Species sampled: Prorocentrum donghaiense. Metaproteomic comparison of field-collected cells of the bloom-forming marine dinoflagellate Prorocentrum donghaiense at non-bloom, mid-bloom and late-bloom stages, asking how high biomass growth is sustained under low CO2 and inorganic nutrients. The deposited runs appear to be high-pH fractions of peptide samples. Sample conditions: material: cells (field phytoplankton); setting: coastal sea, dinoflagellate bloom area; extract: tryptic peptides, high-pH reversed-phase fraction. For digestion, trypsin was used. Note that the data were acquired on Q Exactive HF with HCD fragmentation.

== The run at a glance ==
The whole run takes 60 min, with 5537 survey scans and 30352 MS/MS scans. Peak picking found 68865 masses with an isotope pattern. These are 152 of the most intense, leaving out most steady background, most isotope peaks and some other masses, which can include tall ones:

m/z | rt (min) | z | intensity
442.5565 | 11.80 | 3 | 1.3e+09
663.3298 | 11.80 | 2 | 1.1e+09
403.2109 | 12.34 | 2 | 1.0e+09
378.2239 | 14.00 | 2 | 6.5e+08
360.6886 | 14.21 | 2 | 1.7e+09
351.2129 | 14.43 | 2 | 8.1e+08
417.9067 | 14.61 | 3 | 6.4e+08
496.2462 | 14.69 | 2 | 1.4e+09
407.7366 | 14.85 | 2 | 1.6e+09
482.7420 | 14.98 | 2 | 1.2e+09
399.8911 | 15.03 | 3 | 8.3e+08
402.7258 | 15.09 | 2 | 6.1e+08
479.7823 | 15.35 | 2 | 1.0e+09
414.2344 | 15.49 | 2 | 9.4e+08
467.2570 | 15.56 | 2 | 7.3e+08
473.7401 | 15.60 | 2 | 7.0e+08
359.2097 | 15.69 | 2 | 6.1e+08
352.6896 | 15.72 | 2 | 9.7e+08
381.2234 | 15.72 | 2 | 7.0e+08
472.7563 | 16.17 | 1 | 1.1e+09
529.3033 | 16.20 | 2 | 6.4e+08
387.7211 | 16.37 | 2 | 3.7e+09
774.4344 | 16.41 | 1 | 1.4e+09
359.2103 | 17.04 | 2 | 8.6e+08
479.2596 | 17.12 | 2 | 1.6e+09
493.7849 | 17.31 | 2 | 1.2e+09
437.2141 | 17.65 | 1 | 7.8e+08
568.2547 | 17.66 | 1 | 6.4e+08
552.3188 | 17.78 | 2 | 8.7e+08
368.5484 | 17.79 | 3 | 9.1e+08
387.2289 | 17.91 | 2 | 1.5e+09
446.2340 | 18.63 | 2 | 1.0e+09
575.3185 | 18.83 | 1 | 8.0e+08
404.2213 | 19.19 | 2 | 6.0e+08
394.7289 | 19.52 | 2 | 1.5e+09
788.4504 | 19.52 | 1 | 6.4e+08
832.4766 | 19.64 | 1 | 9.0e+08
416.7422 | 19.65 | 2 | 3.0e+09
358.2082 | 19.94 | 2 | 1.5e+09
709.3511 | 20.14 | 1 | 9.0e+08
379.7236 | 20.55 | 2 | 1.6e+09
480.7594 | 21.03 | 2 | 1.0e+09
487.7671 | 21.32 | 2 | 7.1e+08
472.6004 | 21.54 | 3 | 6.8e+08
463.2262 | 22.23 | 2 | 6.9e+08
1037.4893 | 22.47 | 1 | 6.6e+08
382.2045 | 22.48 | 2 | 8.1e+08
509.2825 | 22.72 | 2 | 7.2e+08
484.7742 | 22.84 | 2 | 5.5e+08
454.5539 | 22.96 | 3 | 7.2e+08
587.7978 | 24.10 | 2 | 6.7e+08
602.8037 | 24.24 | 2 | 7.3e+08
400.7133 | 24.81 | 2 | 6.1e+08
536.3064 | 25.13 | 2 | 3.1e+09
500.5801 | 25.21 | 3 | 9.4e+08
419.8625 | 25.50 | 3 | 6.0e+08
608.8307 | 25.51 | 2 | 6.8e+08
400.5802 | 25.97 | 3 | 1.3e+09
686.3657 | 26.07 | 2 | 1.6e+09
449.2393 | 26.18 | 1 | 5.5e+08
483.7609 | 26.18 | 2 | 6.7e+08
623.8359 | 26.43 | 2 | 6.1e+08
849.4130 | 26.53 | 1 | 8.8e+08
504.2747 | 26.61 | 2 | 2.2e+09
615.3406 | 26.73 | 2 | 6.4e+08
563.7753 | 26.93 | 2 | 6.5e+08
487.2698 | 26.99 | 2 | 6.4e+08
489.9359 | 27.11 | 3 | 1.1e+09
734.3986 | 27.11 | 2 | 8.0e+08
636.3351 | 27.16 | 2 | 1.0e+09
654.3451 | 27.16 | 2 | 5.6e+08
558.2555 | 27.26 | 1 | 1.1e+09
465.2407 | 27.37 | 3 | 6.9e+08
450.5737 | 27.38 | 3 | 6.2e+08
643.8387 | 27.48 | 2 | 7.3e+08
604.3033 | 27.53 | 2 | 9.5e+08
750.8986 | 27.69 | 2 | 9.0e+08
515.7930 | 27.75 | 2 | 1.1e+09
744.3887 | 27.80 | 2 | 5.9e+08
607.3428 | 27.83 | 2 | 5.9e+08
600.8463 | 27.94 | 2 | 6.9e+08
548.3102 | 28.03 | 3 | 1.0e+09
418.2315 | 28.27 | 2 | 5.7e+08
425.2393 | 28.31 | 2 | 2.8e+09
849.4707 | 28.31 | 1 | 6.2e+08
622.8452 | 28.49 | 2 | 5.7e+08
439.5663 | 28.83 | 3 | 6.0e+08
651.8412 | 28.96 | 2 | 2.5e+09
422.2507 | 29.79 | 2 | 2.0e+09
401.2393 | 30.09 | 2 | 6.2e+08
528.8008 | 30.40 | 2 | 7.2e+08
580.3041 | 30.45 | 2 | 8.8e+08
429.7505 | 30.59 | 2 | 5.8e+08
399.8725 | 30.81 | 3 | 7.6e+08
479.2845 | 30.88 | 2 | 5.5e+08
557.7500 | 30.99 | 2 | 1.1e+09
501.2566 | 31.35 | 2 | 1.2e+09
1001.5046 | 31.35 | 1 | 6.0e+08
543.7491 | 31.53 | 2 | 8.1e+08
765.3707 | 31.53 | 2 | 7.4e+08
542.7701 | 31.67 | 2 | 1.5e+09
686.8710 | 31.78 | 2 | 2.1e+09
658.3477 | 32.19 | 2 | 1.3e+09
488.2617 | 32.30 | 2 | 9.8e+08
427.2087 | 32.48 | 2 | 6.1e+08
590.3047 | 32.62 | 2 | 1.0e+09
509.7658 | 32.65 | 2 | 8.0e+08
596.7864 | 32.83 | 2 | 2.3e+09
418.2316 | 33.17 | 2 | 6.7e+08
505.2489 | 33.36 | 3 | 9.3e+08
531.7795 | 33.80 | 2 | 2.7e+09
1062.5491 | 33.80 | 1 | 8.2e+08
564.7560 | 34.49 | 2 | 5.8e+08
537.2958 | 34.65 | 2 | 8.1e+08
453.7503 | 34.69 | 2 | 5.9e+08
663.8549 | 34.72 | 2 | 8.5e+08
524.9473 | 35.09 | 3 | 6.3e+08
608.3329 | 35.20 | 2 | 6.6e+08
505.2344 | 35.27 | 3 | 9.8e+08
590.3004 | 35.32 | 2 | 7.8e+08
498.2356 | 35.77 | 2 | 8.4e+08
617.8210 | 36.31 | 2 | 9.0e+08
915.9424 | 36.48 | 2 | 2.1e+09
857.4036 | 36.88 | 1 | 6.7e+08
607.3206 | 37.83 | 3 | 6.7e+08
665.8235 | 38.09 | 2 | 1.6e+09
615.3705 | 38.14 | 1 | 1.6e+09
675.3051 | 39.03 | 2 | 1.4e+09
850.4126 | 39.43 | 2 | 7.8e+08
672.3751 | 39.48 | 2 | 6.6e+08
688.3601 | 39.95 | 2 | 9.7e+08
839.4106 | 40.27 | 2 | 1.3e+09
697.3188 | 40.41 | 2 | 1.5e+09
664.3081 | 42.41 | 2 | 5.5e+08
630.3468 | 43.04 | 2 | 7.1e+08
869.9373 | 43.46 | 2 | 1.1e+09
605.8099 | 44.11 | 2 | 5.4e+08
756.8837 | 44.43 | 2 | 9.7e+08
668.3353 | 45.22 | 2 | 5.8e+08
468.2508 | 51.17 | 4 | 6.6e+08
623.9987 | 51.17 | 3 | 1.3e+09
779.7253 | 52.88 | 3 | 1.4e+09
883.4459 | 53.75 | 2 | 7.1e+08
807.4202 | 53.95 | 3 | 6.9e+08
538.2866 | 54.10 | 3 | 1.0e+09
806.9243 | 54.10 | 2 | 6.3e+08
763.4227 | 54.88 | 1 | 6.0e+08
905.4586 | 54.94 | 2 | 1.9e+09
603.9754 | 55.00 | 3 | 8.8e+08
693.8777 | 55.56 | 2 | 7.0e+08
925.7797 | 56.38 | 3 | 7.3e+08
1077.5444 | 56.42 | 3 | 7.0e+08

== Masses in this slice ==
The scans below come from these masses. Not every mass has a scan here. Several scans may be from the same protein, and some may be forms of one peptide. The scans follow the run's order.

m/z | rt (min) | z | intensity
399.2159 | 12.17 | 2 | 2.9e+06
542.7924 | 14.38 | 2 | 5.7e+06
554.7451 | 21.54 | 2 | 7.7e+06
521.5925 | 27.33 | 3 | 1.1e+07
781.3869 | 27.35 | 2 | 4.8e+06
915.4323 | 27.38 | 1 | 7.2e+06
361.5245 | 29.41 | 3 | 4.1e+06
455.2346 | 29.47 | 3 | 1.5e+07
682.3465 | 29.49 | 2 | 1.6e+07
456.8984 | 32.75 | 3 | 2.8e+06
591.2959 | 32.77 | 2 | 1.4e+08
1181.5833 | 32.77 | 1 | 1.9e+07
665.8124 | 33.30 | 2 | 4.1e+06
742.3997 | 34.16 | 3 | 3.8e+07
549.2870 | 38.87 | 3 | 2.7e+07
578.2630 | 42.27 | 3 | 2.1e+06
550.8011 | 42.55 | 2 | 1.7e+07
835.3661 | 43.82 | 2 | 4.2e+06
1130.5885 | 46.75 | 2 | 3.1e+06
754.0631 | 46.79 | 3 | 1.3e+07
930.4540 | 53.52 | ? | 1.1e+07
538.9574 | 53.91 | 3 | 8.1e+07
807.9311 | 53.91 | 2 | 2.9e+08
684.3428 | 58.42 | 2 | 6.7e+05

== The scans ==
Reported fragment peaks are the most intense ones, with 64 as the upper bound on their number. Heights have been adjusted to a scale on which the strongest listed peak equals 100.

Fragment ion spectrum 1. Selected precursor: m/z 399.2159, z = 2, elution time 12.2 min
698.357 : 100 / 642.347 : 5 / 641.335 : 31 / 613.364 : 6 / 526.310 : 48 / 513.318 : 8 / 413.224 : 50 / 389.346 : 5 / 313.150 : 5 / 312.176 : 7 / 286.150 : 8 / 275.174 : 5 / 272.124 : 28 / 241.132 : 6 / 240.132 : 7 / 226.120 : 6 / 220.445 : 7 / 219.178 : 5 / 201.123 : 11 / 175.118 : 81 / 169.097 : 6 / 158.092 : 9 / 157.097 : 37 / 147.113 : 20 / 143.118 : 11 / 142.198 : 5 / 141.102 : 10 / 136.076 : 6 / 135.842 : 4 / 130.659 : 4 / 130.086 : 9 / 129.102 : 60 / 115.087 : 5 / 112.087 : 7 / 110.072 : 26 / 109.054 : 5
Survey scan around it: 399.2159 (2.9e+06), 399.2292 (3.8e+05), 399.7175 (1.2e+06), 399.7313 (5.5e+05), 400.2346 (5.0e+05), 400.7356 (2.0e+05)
Peak assignments: 110.072 = immonium H, 112.087 = immonium R-NH3, 129.102 = a2, 157.097 = b2, 158.092 = y1-NH3, 175.118 = y1, 272.124 = b3, 312.176 = y2, 413.224 = y3, 526.310 = y4, 641.335 = y5, 698.357 = y6
Top candidate: VGDITHR
Probability: 95%

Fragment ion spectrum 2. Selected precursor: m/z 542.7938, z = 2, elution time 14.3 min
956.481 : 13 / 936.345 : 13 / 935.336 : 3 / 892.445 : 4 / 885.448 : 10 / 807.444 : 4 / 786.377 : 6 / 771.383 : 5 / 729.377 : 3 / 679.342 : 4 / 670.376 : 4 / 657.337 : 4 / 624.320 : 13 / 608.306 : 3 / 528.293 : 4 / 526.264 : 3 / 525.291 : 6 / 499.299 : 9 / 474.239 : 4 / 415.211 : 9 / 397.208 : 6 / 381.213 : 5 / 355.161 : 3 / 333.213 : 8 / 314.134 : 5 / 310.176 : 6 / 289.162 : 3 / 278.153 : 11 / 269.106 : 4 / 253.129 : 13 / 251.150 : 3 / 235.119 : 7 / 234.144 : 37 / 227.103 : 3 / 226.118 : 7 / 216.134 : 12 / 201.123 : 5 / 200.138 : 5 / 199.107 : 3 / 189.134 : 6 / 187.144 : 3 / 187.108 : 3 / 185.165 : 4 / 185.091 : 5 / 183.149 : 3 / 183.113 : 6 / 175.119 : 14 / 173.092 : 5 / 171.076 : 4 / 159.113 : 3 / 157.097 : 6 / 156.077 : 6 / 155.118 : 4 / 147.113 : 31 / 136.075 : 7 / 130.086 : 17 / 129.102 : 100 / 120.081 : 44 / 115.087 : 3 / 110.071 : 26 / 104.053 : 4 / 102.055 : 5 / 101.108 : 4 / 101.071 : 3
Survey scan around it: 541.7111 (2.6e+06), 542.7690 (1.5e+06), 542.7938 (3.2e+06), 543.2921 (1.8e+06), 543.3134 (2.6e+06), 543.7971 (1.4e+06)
Peak assignments: 101.108 = a1, 102.055 = immonium E, 104.053 = immonium M, 110.071 = immonium H, 129.102 = y1-H2O, 130.086 = y1-NH3, 147.113 = y1, 183.113 = b2-NH3, 200.138 = b2, 278.153 = y2, 415.211 = y3, 528.293 = y4, 657.337 = y5, 670.376 = b6, 786.377 = y6, 885.448 = y7, 956.481 = y8
Top candidate: KAVEELHMK
Probability: 99%

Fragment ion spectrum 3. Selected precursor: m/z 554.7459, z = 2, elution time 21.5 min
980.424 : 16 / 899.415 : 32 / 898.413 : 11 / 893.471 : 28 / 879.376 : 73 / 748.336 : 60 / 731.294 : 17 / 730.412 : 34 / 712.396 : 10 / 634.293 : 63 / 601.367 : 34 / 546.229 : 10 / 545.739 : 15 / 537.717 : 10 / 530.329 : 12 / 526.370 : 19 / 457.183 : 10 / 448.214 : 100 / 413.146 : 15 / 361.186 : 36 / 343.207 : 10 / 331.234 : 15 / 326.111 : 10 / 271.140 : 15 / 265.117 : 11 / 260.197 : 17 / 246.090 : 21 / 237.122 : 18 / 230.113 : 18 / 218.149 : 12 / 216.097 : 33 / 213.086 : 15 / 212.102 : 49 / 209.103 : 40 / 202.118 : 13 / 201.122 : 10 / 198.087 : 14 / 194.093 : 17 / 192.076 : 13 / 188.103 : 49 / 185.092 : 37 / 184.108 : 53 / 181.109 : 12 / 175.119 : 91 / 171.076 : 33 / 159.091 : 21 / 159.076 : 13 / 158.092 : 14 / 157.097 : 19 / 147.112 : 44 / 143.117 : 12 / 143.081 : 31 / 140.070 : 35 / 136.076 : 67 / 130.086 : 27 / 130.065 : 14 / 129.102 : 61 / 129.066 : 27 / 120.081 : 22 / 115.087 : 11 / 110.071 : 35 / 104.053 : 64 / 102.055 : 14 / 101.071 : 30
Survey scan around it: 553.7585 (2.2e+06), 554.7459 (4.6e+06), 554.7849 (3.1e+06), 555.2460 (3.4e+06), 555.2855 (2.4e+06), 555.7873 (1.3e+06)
Peak assignments: 101.071 = a1, 102.055 = immonium E, 104.053 = immonium M, 158.092 = y1-NH3, 159.091 = immonium W, 175.119 = y1, 202.118 = a2, 212.102 = b2-H2O, 213.086 = b2-NH3, 216.097 = y4-NH3^2+, 230.113 = b2, 246.090 = internal-MN, 361.186 = y3, 448.214 = y4, 457.183 = b4-H2O, 545.739 = parent-H2O^2+, 546.229 = parent-NH3^2+, 634.293 = y5, 748.336 = y6, 879.376 = y7, 980.424 = y8
Top candidate: QTMNWSGER
Probability: 99%

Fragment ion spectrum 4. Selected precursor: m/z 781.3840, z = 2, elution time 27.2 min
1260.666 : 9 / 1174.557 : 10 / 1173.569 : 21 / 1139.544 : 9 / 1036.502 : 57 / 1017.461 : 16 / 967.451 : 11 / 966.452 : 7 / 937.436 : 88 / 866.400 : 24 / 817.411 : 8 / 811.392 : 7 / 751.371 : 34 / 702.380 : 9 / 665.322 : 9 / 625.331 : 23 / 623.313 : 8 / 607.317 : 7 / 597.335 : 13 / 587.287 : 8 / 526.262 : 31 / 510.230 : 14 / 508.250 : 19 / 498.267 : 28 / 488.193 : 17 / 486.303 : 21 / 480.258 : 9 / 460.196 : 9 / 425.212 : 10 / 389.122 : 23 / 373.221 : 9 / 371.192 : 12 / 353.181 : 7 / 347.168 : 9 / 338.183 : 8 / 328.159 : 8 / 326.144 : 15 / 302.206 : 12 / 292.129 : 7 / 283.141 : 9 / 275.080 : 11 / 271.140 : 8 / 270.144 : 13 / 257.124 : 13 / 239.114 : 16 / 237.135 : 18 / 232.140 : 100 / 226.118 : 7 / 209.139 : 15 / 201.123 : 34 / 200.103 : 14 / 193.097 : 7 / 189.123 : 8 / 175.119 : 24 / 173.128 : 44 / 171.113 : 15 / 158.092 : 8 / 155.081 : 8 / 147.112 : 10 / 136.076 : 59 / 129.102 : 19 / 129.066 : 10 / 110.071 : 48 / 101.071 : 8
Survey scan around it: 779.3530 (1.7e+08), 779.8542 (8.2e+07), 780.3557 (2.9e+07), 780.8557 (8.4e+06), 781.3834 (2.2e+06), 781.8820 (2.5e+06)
Peak assignments: 101.071 = immonium Q, 110.071 = immonium H, 136.076 = immonium Y, 158.092 = y1-NH3, 171.113 = internal-VA, 173.128 = internal-LS-CO, 175.119 = y1, 201.123 = internal-LS, 209.139 = internal-HV-CO, 232.140 = y2, 237.135 = internal-HV, 347.168 = y3, 371.192 = b4-H2O, 425.212 = internal-LSSH, 498.267 = a5, 508.250 = b5-H2O, 510.230 = y4, 526.262 = b5, 587.287 = y10^2+, 597.335 = a6, 607.317 = b6-H2O, 623.313 = y5, 625.331 = b6, 751.371 = y6, 811.392 = b8, 866.400 = y7, 937.436 = y8, 1036.502 = y9, 1173.569 = y10
Top candidate: TLSSHVADQIYDGR
Probability: 99%

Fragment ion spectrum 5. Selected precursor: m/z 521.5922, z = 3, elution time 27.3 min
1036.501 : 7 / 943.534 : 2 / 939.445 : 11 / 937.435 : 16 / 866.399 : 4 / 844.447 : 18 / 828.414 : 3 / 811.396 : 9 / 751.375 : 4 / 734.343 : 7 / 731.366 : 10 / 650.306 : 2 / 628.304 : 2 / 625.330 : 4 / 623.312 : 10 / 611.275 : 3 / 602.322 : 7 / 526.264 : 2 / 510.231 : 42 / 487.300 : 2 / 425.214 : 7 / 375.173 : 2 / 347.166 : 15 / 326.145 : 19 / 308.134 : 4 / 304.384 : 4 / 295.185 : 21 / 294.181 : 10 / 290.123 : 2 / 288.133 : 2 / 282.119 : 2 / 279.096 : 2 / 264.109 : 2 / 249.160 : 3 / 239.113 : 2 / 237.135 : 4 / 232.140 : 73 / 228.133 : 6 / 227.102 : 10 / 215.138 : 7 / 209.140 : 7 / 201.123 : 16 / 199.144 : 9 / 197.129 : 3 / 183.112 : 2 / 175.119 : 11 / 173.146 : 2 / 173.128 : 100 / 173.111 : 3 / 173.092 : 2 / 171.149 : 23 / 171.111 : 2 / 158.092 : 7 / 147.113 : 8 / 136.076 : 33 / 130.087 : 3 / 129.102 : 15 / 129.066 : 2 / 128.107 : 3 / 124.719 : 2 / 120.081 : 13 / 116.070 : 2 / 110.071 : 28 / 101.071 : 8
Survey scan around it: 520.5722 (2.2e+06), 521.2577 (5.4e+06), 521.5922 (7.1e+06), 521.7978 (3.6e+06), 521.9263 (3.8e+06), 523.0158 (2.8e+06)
Peak assignments: 101.071 = immonium Q, 110.071 = immonium H, 136.076 = immonium Y, 158.092 = y1-NH3, 171.111 = internal-VA, 173.128 = internal-LS-CO, 175.119 = y1, 183.112 = internal-LS-H2O, 197.129 = b2-H2O, 201.123 = internal-LS, 209.140 = internal-HV-CO, 215.138 = b2, 232.140 = y2, 237.135 = internal-HV, 279.096 = internal-YD, 347.166 = y3, 425.214 = internal-LSSH, 510.231 = y4, 526.264 = b5, 623.312 = y5, 625.330 = b6, 734.343 = y6-NH3, 751.375 = y6, 811.396 = b8, 866.399 = y7, 937.435 = y8, 939.445 = b9, 1036.501 = y9
Top candidate: TLSSHVADQIYDGR selected as M+1
Probability: 99%

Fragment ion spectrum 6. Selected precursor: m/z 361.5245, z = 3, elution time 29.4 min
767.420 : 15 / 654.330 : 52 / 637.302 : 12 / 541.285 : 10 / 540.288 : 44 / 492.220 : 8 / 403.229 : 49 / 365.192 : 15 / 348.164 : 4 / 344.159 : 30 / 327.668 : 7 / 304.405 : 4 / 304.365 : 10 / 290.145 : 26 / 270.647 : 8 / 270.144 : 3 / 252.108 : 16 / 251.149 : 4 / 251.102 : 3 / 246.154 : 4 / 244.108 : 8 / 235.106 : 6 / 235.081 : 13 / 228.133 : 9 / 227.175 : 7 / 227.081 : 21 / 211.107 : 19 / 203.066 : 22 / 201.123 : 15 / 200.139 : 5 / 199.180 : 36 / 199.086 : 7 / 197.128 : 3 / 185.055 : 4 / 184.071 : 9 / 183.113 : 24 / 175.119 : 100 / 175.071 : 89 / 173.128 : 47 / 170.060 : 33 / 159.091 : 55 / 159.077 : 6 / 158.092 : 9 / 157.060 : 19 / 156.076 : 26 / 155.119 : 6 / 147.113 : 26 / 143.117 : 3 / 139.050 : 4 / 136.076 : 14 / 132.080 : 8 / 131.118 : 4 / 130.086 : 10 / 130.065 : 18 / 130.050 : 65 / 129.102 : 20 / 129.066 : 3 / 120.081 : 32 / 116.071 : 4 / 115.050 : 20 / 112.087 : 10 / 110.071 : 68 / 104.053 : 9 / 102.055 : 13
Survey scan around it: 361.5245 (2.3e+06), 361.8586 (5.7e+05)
Peak assignments: 110.071 = immonium H, 112.087 = immonium R-NH3, 158.092 = y1-NH3, 173.128 = internal-SL-CO, 175.071 = a2, 175.119 = y1, 183.113 = internal-SL-H2O, 185.055 = b2-H2O, 199.180 = internal-LL-CO, 200.139 = internal-LN-CO, 201.123 = internal-SL, 203.066 = b2, 227.175 = internal-LL, 228.133 = internal-LN, 251.149 = internal-HI, 252.108 = internal-NH, 270.647 = y4^2+, 290.145 = y2, 327.668 = y5^2+, 365.192 = internal-LNH, 403.229 = y3, 540.288 = y4, 637.302 = y5-NH3, 654.330 = y5, 767.420 = y6
Top candidate: DSLLNHIDR
Probability: 99%

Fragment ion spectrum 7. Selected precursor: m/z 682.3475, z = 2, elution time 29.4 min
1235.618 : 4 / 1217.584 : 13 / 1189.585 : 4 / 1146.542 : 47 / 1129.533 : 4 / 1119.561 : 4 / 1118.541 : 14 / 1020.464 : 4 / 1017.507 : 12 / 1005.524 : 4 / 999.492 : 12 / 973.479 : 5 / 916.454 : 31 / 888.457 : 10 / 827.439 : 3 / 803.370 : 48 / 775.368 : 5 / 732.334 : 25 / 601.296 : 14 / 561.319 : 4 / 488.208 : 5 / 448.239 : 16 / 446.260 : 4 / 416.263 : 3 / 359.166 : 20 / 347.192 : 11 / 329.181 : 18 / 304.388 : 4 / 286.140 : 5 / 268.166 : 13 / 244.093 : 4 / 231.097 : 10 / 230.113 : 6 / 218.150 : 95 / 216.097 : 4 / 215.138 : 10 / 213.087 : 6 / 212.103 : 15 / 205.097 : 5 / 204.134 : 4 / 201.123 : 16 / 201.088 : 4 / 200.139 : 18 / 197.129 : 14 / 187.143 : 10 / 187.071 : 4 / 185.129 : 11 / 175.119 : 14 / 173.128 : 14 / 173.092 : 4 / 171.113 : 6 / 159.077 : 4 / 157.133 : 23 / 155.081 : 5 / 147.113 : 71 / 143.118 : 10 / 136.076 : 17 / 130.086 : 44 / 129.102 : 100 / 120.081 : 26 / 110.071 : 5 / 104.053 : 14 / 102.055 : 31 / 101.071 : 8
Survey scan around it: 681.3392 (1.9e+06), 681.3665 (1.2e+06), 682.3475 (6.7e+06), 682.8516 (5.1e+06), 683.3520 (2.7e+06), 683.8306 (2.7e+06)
Peak assignments: 102.055 = immonium E, 104.053 = immonium M, 129.102 = y1-H2O, 130.086 = y1-NH3, 147.113 = y1, 157.133 = internal-AL-CO, 173.092 = internal-EA-CO, 185.129 = internal-AL, 187.143 = internal-LT-CO, 197.129 = internal-LT-H2O, 200.139 = y2-H2O, 201.088 = internal-EA, 201.123 = y2-NH3, 213.087 = internal-TE-H2O, 215.138 = internal-LT, 218.150 = y2, 231.097 = internal-TE, 329.181 = y3-H2O, 347.192 = y3, 359.166 = b3, 448.239 = y4, 488.208 = b4, 561.319 = y5, 601.296 = b5, 732.334 = b6, 803.370 = b7, 888.457 = a8, 916.454 = b8, 999.492 = b9-H2O, 1005.524 = y9, 1017.507 = b9, 1118.541 = a10, 1146.542 = b10, 1189.585 = y11-H2O, 1217.584 = b11
Top candidate: RSDELMALTEAK
Probability: 99%

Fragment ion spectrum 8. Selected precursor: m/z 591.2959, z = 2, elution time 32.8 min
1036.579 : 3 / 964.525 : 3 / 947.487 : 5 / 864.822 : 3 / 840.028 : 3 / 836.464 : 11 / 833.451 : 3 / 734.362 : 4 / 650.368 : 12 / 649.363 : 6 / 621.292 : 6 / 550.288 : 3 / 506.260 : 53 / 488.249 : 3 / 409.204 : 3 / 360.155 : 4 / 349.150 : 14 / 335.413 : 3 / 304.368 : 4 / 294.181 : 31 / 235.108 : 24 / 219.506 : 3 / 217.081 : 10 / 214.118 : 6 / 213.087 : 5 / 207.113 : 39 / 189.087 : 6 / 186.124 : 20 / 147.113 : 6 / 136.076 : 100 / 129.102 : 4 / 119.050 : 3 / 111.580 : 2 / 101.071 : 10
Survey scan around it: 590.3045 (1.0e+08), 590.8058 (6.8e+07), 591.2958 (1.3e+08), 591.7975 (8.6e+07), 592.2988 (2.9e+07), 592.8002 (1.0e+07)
Peak assignments: 129.102 = y1-H2O, 136.076 = immonium Y, 147.113 = y1, 186.124 = internal-NV-CO, 207.113 = a2, 213.087 = internal-DP, 214.118 = internal-NV, 235.108 = b2, 294.181 = y2, 349.150 = b3, 360.155 = internal-PN(deam)F, 409.204 = y3, 488.249 = y4-H2O, 506.260 = y4, 621.292 = y5, 734.362 = y6, 833.451 = y7, 947.487 = y8
Top candidate: YANVIDPN(deam)FK
Probability: 99%

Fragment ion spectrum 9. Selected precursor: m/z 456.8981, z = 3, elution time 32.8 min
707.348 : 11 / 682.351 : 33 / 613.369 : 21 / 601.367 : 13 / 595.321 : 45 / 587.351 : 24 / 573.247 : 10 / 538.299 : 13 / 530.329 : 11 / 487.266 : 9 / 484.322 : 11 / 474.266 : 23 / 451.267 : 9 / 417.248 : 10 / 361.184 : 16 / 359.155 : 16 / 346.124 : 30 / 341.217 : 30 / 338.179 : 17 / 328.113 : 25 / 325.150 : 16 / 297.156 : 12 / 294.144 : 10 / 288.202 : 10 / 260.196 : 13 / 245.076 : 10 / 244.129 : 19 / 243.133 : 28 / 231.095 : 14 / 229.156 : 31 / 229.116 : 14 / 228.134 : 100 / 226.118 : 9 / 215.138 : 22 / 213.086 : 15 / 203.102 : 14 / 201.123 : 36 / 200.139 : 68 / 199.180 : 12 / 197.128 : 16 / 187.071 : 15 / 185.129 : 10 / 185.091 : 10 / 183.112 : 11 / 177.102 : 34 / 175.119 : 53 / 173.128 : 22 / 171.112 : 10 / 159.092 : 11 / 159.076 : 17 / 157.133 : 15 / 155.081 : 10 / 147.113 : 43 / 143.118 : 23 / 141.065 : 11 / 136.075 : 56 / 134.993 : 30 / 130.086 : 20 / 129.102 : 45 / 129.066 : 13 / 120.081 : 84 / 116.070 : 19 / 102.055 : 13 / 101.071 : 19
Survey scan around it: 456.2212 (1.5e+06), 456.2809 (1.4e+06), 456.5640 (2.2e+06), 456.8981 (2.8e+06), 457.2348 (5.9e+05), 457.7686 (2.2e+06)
Peak assignments: 102.055 = immonium E, 136.075 = immonium Y, 175.119 = y1, 203.102 = a2, 213.086 = b2-H2O, 231.095 = b2, 328.113 = b3-H2O, 338.179 = y2, 341.217 = internal-INI, 346.124 = b3, 451.267 = y3, 538.299 = y4, 573.247 = b5, 595.321 = y5, 682.351 = y6
Top candidate: TEDINISGSLYR selected as M+1
Probability: 99%

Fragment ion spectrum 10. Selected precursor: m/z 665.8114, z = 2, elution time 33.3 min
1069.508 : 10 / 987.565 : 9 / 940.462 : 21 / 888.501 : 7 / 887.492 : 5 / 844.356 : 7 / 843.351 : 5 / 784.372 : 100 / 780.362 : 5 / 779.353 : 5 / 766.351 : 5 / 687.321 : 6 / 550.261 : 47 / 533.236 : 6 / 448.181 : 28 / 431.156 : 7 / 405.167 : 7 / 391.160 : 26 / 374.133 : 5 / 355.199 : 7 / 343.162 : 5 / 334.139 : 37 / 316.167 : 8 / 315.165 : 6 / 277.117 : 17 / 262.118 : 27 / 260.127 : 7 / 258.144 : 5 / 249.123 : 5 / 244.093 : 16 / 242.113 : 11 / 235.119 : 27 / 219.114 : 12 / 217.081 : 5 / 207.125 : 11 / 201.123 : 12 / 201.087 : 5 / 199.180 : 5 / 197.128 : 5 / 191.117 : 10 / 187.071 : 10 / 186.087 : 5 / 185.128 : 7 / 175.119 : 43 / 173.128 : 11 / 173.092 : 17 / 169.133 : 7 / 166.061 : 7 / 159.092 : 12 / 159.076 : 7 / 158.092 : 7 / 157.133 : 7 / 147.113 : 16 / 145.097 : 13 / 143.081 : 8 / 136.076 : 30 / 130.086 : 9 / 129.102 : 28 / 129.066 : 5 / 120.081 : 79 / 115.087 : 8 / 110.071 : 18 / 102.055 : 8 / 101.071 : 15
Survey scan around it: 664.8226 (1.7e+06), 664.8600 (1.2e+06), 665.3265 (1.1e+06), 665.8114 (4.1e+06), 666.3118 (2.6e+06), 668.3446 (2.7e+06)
Peak assignments: 102.055 = immonium E, 110.071 = immonium H, 120.081 = immonium F, 136.076 = immonium Y, 158.092 = y1-NH3, 159.076 = internal-EG-CO, 169.133 = internal-VP-CO, 175.119 = y1, 187.071 = internal-EG, 197.128 = internal-VP, 207.125 = internal-PH-CO, 235.119 = internal-PH, 249.123 = internal-FE-CO, 262.118 = b2, 277.117 = internal-FE, 334.139 = internal-FEG, 391.160 = b3, 448.181 = b4, 533.236 = y4-NH3, 550.261 = y4, 687.321 = y5, 784.372 = y6, 940.462 = y8, 1069.508 = y9
Top candidate: (carb)-AFEGVPHPYDR
Probability: 85%

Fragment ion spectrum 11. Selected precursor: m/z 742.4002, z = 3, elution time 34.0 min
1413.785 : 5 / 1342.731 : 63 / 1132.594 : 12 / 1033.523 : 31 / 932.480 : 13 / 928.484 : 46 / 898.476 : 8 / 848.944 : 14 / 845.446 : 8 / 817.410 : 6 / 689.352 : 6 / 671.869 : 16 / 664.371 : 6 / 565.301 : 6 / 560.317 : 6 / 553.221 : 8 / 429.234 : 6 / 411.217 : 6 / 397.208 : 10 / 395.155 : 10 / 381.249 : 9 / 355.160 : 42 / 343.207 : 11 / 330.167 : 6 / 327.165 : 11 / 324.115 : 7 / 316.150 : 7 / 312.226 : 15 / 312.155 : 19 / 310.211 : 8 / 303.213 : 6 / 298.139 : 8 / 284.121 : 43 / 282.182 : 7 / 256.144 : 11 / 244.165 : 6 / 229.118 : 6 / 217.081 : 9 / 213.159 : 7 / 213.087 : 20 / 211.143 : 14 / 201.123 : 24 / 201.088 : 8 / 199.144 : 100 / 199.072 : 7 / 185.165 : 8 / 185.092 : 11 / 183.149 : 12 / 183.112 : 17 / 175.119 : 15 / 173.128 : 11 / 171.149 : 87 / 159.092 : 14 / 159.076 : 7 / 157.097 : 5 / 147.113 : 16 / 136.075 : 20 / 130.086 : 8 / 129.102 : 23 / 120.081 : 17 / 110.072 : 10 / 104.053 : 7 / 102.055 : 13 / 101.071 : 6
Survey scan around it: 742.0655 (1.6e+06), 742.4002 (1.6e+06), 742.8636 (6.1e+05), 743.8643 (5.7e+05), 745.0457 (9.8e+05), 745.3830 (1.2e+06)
Peak assignments: 101.071 = immonium Q, 102.055 = immonium E, 129.102 = y1-H2O, 130.086 = y1-NH3, 147.113 = y1, 157.097 = internal-GV, 171.149 = a2, 173.128 = internal-LS-CO, 183.112 = internal-LS-H2O, 183.149 = internal-PL-CO, 185.092 = internal-PD-CO, 185.165 = internal-VL-CO, 199.072 = internal-SE-H2O, 199.144 = b2, 201.123 = internal-LS, 211.143 = internal-PL, 213.087 = internal-PD, 213.159 = internal-VL, 217.081 = internal-SE, 229.118 = internal-VE, 282.182 = internal-APL, 284.121 = internal-PDA, 303.213 = y2, 310.211 = internal-PLV, 312.155 = internal-LSE-H2O, 312.226 = b3, 330.167 = internal-LSE, 355.160 = internal-PDAA, 381.249 = b4-H2O, 429.234 = internal-VLSE, 560.317 = y4, 565.301 = internal-PDAAPL, 671.869 = y12^2+, 689.352 = y5, 845.446 = y7, 848.944 = y16^2+, 932.480 = y8, 1033.523 = y9, 1132.594 = y10, 1342.731 = y12
Top candidate: VVLSEPDAAPLVTSGVEQERK selected as M+1
Probability: 99%

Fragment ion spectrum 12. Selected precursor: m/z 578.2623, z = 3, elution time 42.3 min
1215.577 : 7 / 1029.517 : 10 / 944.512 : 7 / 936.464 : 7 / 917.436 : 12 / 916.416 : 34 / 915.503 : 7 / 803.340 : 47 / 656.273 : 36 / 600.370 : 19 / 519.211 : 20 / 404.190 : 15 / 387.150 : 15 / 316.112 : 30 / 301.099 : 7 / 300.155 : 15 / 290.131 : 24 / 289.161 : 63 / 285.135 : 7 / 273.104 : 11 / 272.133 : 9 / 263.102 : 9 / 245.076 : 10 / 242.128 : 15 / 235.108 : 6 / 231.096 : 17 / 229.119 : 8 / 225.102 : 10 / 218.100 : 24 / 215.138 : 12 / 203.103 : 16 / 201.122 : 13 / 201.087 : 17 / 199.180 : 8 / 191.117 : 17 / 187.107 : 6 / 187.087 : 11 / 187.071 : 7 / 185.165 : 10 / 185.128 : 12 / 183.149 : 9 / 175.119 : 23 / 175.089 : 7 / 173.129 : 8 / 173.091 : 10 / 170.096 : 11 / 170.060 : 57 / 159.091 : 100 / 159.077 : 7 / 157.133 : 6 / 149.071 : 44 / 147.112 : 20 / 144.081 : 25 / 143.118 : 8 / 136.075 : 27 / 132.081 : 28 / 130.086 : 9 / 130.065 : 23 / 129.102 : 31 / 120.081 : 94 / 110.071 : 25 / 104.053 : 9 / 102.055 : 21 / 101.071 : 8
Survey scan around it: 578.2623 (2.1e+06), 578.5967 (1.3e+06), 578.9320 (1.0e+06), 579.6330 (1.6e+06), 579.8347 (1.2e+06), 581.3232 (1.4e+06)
Peak assignments: 102.055 = immonium E, 104.053 = immonium M, 110.071 = immonium H, 120.081 = immonium F, 157.133 = internal-AL-CO, 159.077 = internal-DA-CO, 159.091 = immonium W, 173.091 = internal-AE-CO, 175.119 = y1, 185.128 = internal-AL, 187.071 = internal-DA, 201.087 = internal-AE, 245.076 = internal-ED, 272.133 = y2-NH3, 285.135 = internal-FH, 289.161 = y2, 290.131 = a2, 300.155 = internal-DAL, 316.112 = internal-AED, 387.150 = internal-AEDA, 404.190 = y3, 519.211 = y4, 656.273 = y5, 803.340 = y6, 916.416 = y7, 1029.517 = y8, 1215.577 = y10
Top candidate: WMAEDALLFHDDNR
Probability: 99%

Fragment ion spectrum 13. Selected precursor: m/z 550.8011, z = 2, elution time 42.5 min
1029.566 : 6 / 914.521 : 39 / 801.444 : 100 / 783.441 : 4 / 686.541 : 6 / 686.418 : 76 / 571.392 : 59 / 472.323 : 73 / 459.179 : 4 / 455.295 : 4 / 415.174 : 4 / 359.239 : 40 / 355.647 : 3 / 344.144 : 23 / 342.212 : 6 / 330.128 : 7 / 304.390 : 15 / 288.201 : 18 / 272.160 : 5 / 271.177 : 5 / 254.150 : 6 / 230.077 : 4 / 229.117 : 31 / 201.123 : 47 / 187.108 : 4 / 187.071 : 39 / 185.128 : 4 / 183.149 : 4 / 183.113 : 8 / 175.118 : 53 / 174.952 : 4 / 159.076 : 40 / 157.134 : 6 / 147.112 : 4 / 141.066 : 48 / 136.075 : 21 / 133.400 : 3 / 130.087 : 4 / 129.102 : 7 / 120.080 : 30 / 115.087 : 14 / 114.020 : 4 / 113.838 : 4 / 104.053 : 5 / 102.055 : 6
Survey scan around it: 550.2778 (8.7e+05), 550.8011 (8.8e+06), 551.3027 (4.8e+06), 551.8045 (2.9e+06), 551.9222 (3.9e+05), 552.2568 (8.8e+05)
Peak assignments: 157.134 = internal-LA-CO, 159.076 = a2, 175.118 = y1, 185.128 = internal-LA, 187.071 = b2, 201.123 = internal-DL-CO, 229.117 = internal-DL, 271.177 = y2-NH3, 272.160 = a3, 288.201 = y2, 330.128 = internal-DDV, 342.212 = y3-NH3, 344.144 = internal-DLD, 359.239 = y3, 455.295 = y4-NH3, 472.323 = y4, 571.392 = y5, 686.418 = y6, 783.441 = y7-H2O, 801.444 = y7, 914.521 = y8
Top candidate: ADLDDVLAIR
Probability: 99%

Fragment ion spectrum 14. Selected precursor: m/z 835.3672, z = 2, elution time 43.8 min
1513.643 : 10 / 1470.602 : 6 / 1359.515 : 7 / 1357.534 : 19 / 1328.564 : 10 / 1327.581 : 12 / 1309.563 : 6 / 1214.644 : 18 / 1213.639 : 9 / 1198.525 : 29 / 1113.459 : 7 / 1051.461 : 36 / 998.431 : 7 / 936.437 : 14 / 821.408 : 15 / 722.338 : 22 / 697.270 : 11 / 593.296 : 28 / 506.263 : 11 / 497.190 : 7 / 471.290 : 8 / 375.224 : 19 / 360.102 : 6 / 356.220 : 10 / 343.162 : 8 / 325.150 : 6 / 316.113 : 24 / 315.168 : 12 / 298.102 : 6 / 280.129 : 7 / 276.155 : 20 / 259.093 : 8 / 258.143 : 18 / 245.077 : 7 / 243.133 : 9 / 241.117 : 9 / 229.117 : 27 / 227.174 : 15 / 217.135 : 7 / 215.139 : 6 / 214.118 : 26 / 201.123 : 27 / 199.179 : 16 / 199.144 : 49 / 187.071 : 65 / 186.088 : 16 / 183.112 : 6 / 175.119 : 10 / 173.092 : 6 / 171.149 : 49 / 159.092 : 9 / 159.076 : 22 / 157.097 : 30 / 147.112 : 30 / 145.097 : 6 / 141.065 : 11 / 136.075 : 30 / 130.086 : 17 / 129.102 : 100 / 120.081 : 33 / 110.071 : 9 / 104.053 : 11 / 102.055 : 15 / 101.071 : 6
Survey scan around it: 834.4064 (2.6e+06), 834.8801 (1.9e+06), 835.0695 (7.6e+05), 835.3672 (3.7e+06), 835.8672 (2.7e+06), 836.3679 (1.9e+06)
Peak assignments: 102.055 = immonium E, 104.053 = immonium M, 120.081 = immonium F, 129.102 = a2, 130.086 = y1-NH3, 147.112 = y1, 157.097 = b2, 159.076 = internal-GE-CO, 187.071 = internal-GE, 201.123 = internal-VE-CO, 214.118 = b3, 229.117 = internal-VE, 258.143 = y2-H2O, 259.093 = internal-EE, 276.155 = y2, 298.102 = internal-GEE-H2O, 315.168 = a4, 316.113 = internal-GEE, 325.150 = b4-H2O, 343.162 = b4, 375.224 = y3, 506.263 = y4, 593.296 = y5, 722.338 = y6, 821.408 = y7, 936.437 = y8, 1051.461 = y9, 1198.525 = y10, 1309.563 = y11-H2O, 1327.581 = y11, 1513.643 = y13
Top candidate: GVGEEFDDVESMVEK
Probability: 99%

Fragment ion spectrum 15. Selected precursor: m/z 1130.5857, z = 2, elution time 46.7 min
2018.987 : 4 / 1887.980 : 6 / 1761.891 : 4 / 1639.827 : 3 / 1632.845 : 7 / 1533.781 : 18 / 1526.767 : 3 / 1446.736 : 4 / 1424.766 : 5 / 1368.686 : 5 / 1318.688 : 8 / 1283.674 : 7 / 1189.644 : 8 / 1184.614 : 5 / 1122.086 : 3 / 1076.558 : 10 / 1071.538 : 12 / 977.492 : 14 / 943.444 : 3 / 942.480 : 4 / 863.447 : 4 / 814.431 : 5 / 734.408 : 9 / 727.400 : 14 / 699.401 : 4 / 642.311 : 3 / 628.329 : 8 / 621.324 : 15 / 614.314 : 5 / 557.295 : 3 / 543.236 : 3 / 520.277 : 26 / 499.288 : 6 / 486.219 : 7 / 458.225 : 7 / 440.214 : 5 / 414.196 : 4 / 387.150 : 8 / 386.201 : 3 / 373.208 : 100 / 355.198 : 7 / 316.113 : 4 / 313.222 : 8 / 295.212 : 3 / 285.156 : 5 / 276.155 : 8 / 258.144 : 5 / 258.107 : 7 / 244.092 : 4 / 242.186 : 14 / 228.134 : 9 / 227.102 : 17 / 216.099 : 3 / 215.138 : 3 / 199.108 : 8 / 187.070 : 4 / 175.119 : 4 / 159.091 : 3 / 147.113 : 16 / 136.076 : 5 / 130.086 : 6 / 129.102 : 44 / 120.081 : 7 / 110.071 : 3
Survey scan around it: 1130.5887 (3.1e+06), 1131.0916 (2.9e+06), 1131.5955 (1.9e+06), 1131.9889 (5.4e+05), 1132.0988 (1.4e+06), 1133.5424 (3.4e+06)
Peak assignments: -
Top candidate: unassigned

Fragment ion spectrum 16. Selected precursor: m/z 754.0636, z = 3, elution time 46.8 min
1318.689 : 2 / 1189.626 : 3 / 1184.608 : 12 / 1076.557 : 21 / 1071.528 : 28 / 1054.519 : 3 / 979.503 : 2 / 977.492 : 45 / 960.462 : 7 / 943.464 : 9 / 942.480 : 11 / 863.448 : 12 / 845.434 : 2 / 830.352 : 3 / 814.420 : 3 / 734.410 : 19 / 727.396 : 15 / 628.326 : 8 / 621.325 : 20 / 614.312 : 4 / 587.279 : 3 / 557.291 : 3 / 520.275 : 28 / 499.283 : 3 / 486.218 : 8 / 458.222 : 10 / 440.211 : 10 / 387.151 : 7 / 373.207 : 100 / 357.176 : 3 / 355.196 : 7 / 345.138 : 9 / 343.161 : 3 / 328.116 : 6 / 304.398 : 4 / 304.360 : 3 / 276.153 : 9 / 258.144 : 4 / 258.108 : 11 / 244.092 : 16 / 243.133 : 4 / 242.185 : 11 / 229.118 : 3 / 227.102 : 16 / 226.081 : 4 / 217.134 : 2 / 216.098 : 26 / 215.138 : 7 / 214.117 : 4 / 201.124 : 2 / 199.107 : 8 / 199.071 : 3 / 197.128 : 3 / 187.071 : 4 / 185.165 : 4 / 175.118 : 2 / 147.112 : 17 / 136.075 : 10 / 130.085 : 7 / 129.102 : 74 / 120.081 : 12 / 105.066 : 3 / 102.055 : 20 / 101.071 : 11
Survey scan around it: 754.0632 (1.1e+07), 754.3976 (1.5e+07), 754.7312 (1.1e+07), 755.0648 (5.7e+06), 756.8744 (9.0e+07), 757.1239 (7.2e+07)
Peak assignments: -
Top candidate: no reliable match

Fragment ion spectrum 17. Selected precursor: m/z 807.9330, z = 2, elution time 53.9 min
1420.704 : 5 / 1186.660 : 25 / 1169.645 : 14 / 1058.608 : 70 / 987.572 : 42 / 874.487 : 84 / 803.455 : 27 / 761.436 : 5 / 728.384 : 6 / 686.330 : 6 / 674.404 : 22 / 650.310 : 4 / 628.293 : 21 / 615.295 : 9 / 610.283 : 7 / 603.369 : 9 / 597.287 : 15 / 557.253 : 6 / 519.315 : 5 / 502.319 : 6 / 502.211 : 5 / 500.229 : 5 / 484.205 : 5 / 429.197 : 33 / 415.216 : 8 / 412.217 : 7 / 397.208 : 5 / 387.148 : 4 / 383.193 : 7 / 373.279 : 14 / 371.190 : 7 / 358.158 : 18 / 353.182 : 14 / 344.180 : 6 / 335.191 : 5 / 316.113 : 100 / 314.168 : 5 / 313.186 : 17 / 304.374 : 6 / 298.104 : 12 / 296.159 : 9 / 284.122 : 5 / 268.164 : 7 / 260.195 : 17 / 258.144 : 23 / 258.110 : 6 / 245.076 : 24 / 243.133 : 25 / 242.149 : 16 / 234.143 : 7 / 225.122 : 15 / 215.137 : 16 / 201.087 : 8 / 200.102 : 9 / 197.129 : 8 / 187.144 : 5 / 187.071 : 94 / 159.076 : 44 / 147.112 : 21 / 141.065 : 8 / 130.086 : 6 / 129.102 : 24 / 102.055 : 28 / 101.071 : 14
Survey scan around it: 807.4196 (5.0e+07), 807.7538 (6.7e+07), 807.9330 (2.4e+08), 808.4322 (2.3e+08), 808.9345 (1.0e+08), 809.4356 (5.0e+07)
Peak assignments: 101.071 = immonium Q, 102.055 = immonium E, 129.102 = y1-H2O, 130.086 = y1-NH3, 147.112 = y1, 159.076 = a2, 187.071 = b2, 200.102 = internal-QA, 201.087 = internal-AE, 215.137 = internal-EL-CO, 225.122 = internal-EL-H2O, 242.149 = internal-LQ, 243.133 = internal-EL, 245.076 = internal-DE, 260.195 = y2, 296.159 = internal-IAE-H2O, 298.104 = b3-H2O, 313.186 = internal-LQA, 314.168 = internal-IAE, 316.113 = b3, 344.180 = internal-TEI, 353.182 = internal-ELQ-H2O, 358.158 = internal-DEL, 371.190 = internal-ELQ, 373.279 = y3, 415.216 = internal-ATEI, 429.197 = b4, 502.319 = y4, 557.253 = b5, 603.369 = y5, 610.283 = b6-H2O, 628.293 = b6, 674.404 = y6, 803.455 = y7, 874.487 = y8, 987.572 = y9, 1058.608 = y10, 1169.645 = y11-NH3, 1186.660 = y11
Top candidate: ADELQAIAEATEILK
Probability: 99%

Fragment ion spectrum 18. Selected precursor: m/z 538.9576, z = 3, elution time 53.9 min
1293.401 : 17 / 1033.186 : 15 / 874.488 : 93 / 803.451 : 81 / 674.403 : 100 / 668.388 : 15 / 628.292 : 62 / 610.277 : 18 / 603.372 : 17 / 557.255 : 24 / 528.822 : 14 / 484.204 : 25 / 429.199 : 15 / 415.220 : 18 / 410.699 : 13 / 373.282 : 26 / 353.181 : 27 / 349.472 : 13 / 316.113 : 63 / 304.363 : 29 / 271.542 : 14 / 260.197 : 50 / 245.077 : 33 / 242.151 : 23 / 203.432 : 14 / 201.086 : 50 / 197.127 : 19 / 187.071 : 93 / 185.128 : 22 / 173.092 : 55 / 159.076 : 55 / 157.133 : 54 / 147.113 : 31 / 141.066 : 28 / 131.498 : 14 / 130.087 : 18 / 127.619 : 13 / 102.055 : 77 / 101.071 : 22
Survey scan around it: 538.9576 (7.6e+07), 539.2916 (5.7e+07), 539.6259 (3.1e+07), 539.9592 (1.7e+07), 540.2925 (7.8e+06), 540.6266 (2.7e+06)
Same neutral mass as scan 17, at another charge and at about the same time. Shared peaks include scan 17's b6, y1, y2, y3, y5, y6, y7 and y8.
Peak assignments: 101.071 = immonium Q, 102.055 = immonium E, 130.087 = y1-NH3, 147.113 = y1, 157.133 = internal-AI-CO, 159.076 = a2, 173.092 = internal-AT, 185.128 = internal-AI, 187.071 = b2, 201.086 = internal-AE, 242.151 = internal-LQ, 245.077 = internal-DE, 260.197 = y2, 316.113 = b3, 373.282 = y3, 415.220 = internal-ATEI, 429.199 = b4, 557.255 = b5, 603.372 = y5, 610.277 = b6-H2O, 628.292 = b6, 674.403 = y6, 803.451 = y7, 874.488 = y8
Top candidate: ADELQAIAEATEILK
Probability: 99%

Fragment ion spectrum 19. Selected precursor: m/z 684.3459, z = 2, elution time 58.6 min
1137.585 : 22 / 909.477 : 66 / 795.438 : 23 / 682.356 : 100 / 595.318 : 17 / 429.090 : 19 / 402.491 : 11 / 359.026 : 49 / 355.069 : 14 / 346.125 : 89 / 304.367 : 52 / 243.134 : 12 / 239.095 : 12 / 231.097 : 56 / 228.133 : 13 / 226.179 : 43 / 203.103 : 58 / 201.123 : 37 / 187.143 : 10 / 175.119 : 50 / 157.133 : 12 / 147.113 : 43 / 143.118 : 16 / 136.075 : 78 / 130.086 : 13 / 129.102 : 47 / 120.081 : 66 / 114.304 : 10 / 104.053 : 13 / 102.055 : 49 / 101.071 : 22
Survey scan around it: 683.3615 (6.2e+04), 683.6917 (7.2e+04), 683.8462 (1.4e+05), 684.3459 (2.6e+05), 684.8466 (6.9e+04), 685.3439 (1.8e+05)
Peak assignments: 102.055 = immonium E, 136.075 = immonium Y, 175.119 = y1, 201.123 = internal-IS, 203.103 = a2, 228.133 = internal-IN, 231.097 = b2, 346.125 = b3, 595.318 = y5, 682.356 = y6, 795.438 = y7, 909.477 = y8, 1137.585 = y10
Top candidate: TEDINISGSLYR
Probability: 99%

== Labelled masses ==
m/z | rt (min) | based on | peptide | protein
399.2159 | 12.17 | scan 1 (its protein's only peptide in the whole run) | VGDITHR | 40S ribosomal protein S4 (A0ABN9RRE6) (rests on one peptide)
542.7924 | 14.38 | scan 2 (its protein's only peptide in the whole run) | KAVEELHMK | RRM domain-containing protein (A0ABN9PSG3) (rests on one peptide)
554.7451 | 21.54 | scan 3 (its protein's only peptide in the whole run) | QTMNWSGER | Limiting CO2-inducible protein B/C beta carbonyic anhydrase domain-containing protein (A0ABN9WAY0) (rests on one peptide)
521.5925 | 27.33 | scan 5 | TLSSHVADQIYDGR selected as M+1 | argininosuccinate synthase (A0ABN9V2U3)
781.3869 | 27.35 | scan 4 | TLSSHVADQIYDGR | argininosuccinate synthase (A0ABN9V2U3)
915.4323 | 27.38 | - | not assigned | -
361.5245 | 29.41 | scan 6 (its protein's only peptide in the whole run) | DSLLNHIDR | Importin N-terminal domain-containing protein (A0ABN9R076) (rests on one peptide)
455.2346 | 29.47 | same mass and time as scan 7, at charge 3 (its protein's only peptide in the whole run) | RSDELMALTEAK | t-SNARE coiled-coil homology domain-containing protein (A0ABN9SSV8) (rests on one peptide)
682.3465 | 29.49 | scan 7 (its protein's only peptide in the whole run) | RSDELMALTEAK | t-SNARE coiled-coil homology domain-containing protein (A0ABN9SSV8) (rests on one peptide)
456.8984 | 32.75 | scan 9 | TEDINISGSLYR selected as M+1 | 60S ribosomal protein L13a (A0ABN9SVQ1)
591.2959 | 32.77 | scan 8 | YANVIDPN(deam)FK | argininosuccinate synthase (A0ABN9V2U3)
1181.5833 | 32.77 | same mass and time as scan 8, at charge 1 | YANVIDPN(deam)FK | argininosuccinate synthase (A0ABN9V2U3)
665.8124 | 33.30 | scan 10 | (carb)-AFEGVPHPYDR | 60S ribosomal protein L13a (A0ABN9SVQ1)
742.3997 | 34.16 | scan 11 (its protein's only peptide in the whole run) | VVLSEPDAAPLVTSGVEQERK selected as M+1 | Tryptophan synthase beta chain-like PALP domain-containing protein (A0ABN9W677) (rests on one peptide)
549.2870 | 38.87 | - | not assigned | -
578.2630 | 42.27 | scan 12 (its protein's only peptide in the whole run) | WMAEDALLFHDDNR | EF-hand domain-containing protein (A0ABN9Q6R2) (rests on one peptide)
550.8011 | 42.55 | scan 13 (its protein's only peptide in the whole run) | ADLDDVLAIR | Uncharacterized protein (A0ABN9RW95) (rests on one peptide)
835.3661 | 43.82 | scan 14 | GVGEEFDDVESMVEK | Uncharacterized protein (A0ABN9VZ67)
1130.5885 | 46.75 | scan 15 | not assigned | -
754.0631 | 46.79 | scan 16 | not assigned | -
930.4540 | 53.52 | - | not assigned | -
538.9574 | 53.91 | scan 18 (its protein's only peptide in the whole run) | ADELQAIAEATEILK | Uncharacterized protein (A0ABN9QSZ3) (rests on one peptide)
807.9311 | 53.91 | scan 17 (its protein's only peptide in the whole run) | ADELQAIAEATEILK | Uncharacterized protein (A0ABN9QSZ3) (rests on one peptide)
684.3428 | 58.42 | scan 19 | TEDINISGSLYR | 60S ribosomal protein L13a (A0ABN9SVQ1)

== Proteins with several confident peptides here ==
- Scans 4, 5 and 8: 2 peptides of argininosuccinate synthase (PCOR1329_LOCUS53899, A0ABN9V2U3, Prorocentrum cordatum). These scans cover residues 179-188 and 357-370 of its 467 residues.
- Scans 9, 10 and 19: 2 peptides of 60S ribosomal protein L13a (PCOR1329_LOCUS33038, A0ABN9SVQ1, Prorocentrum cordatum). These scans cover residues 59-70 and 125-135 of its 222 residues.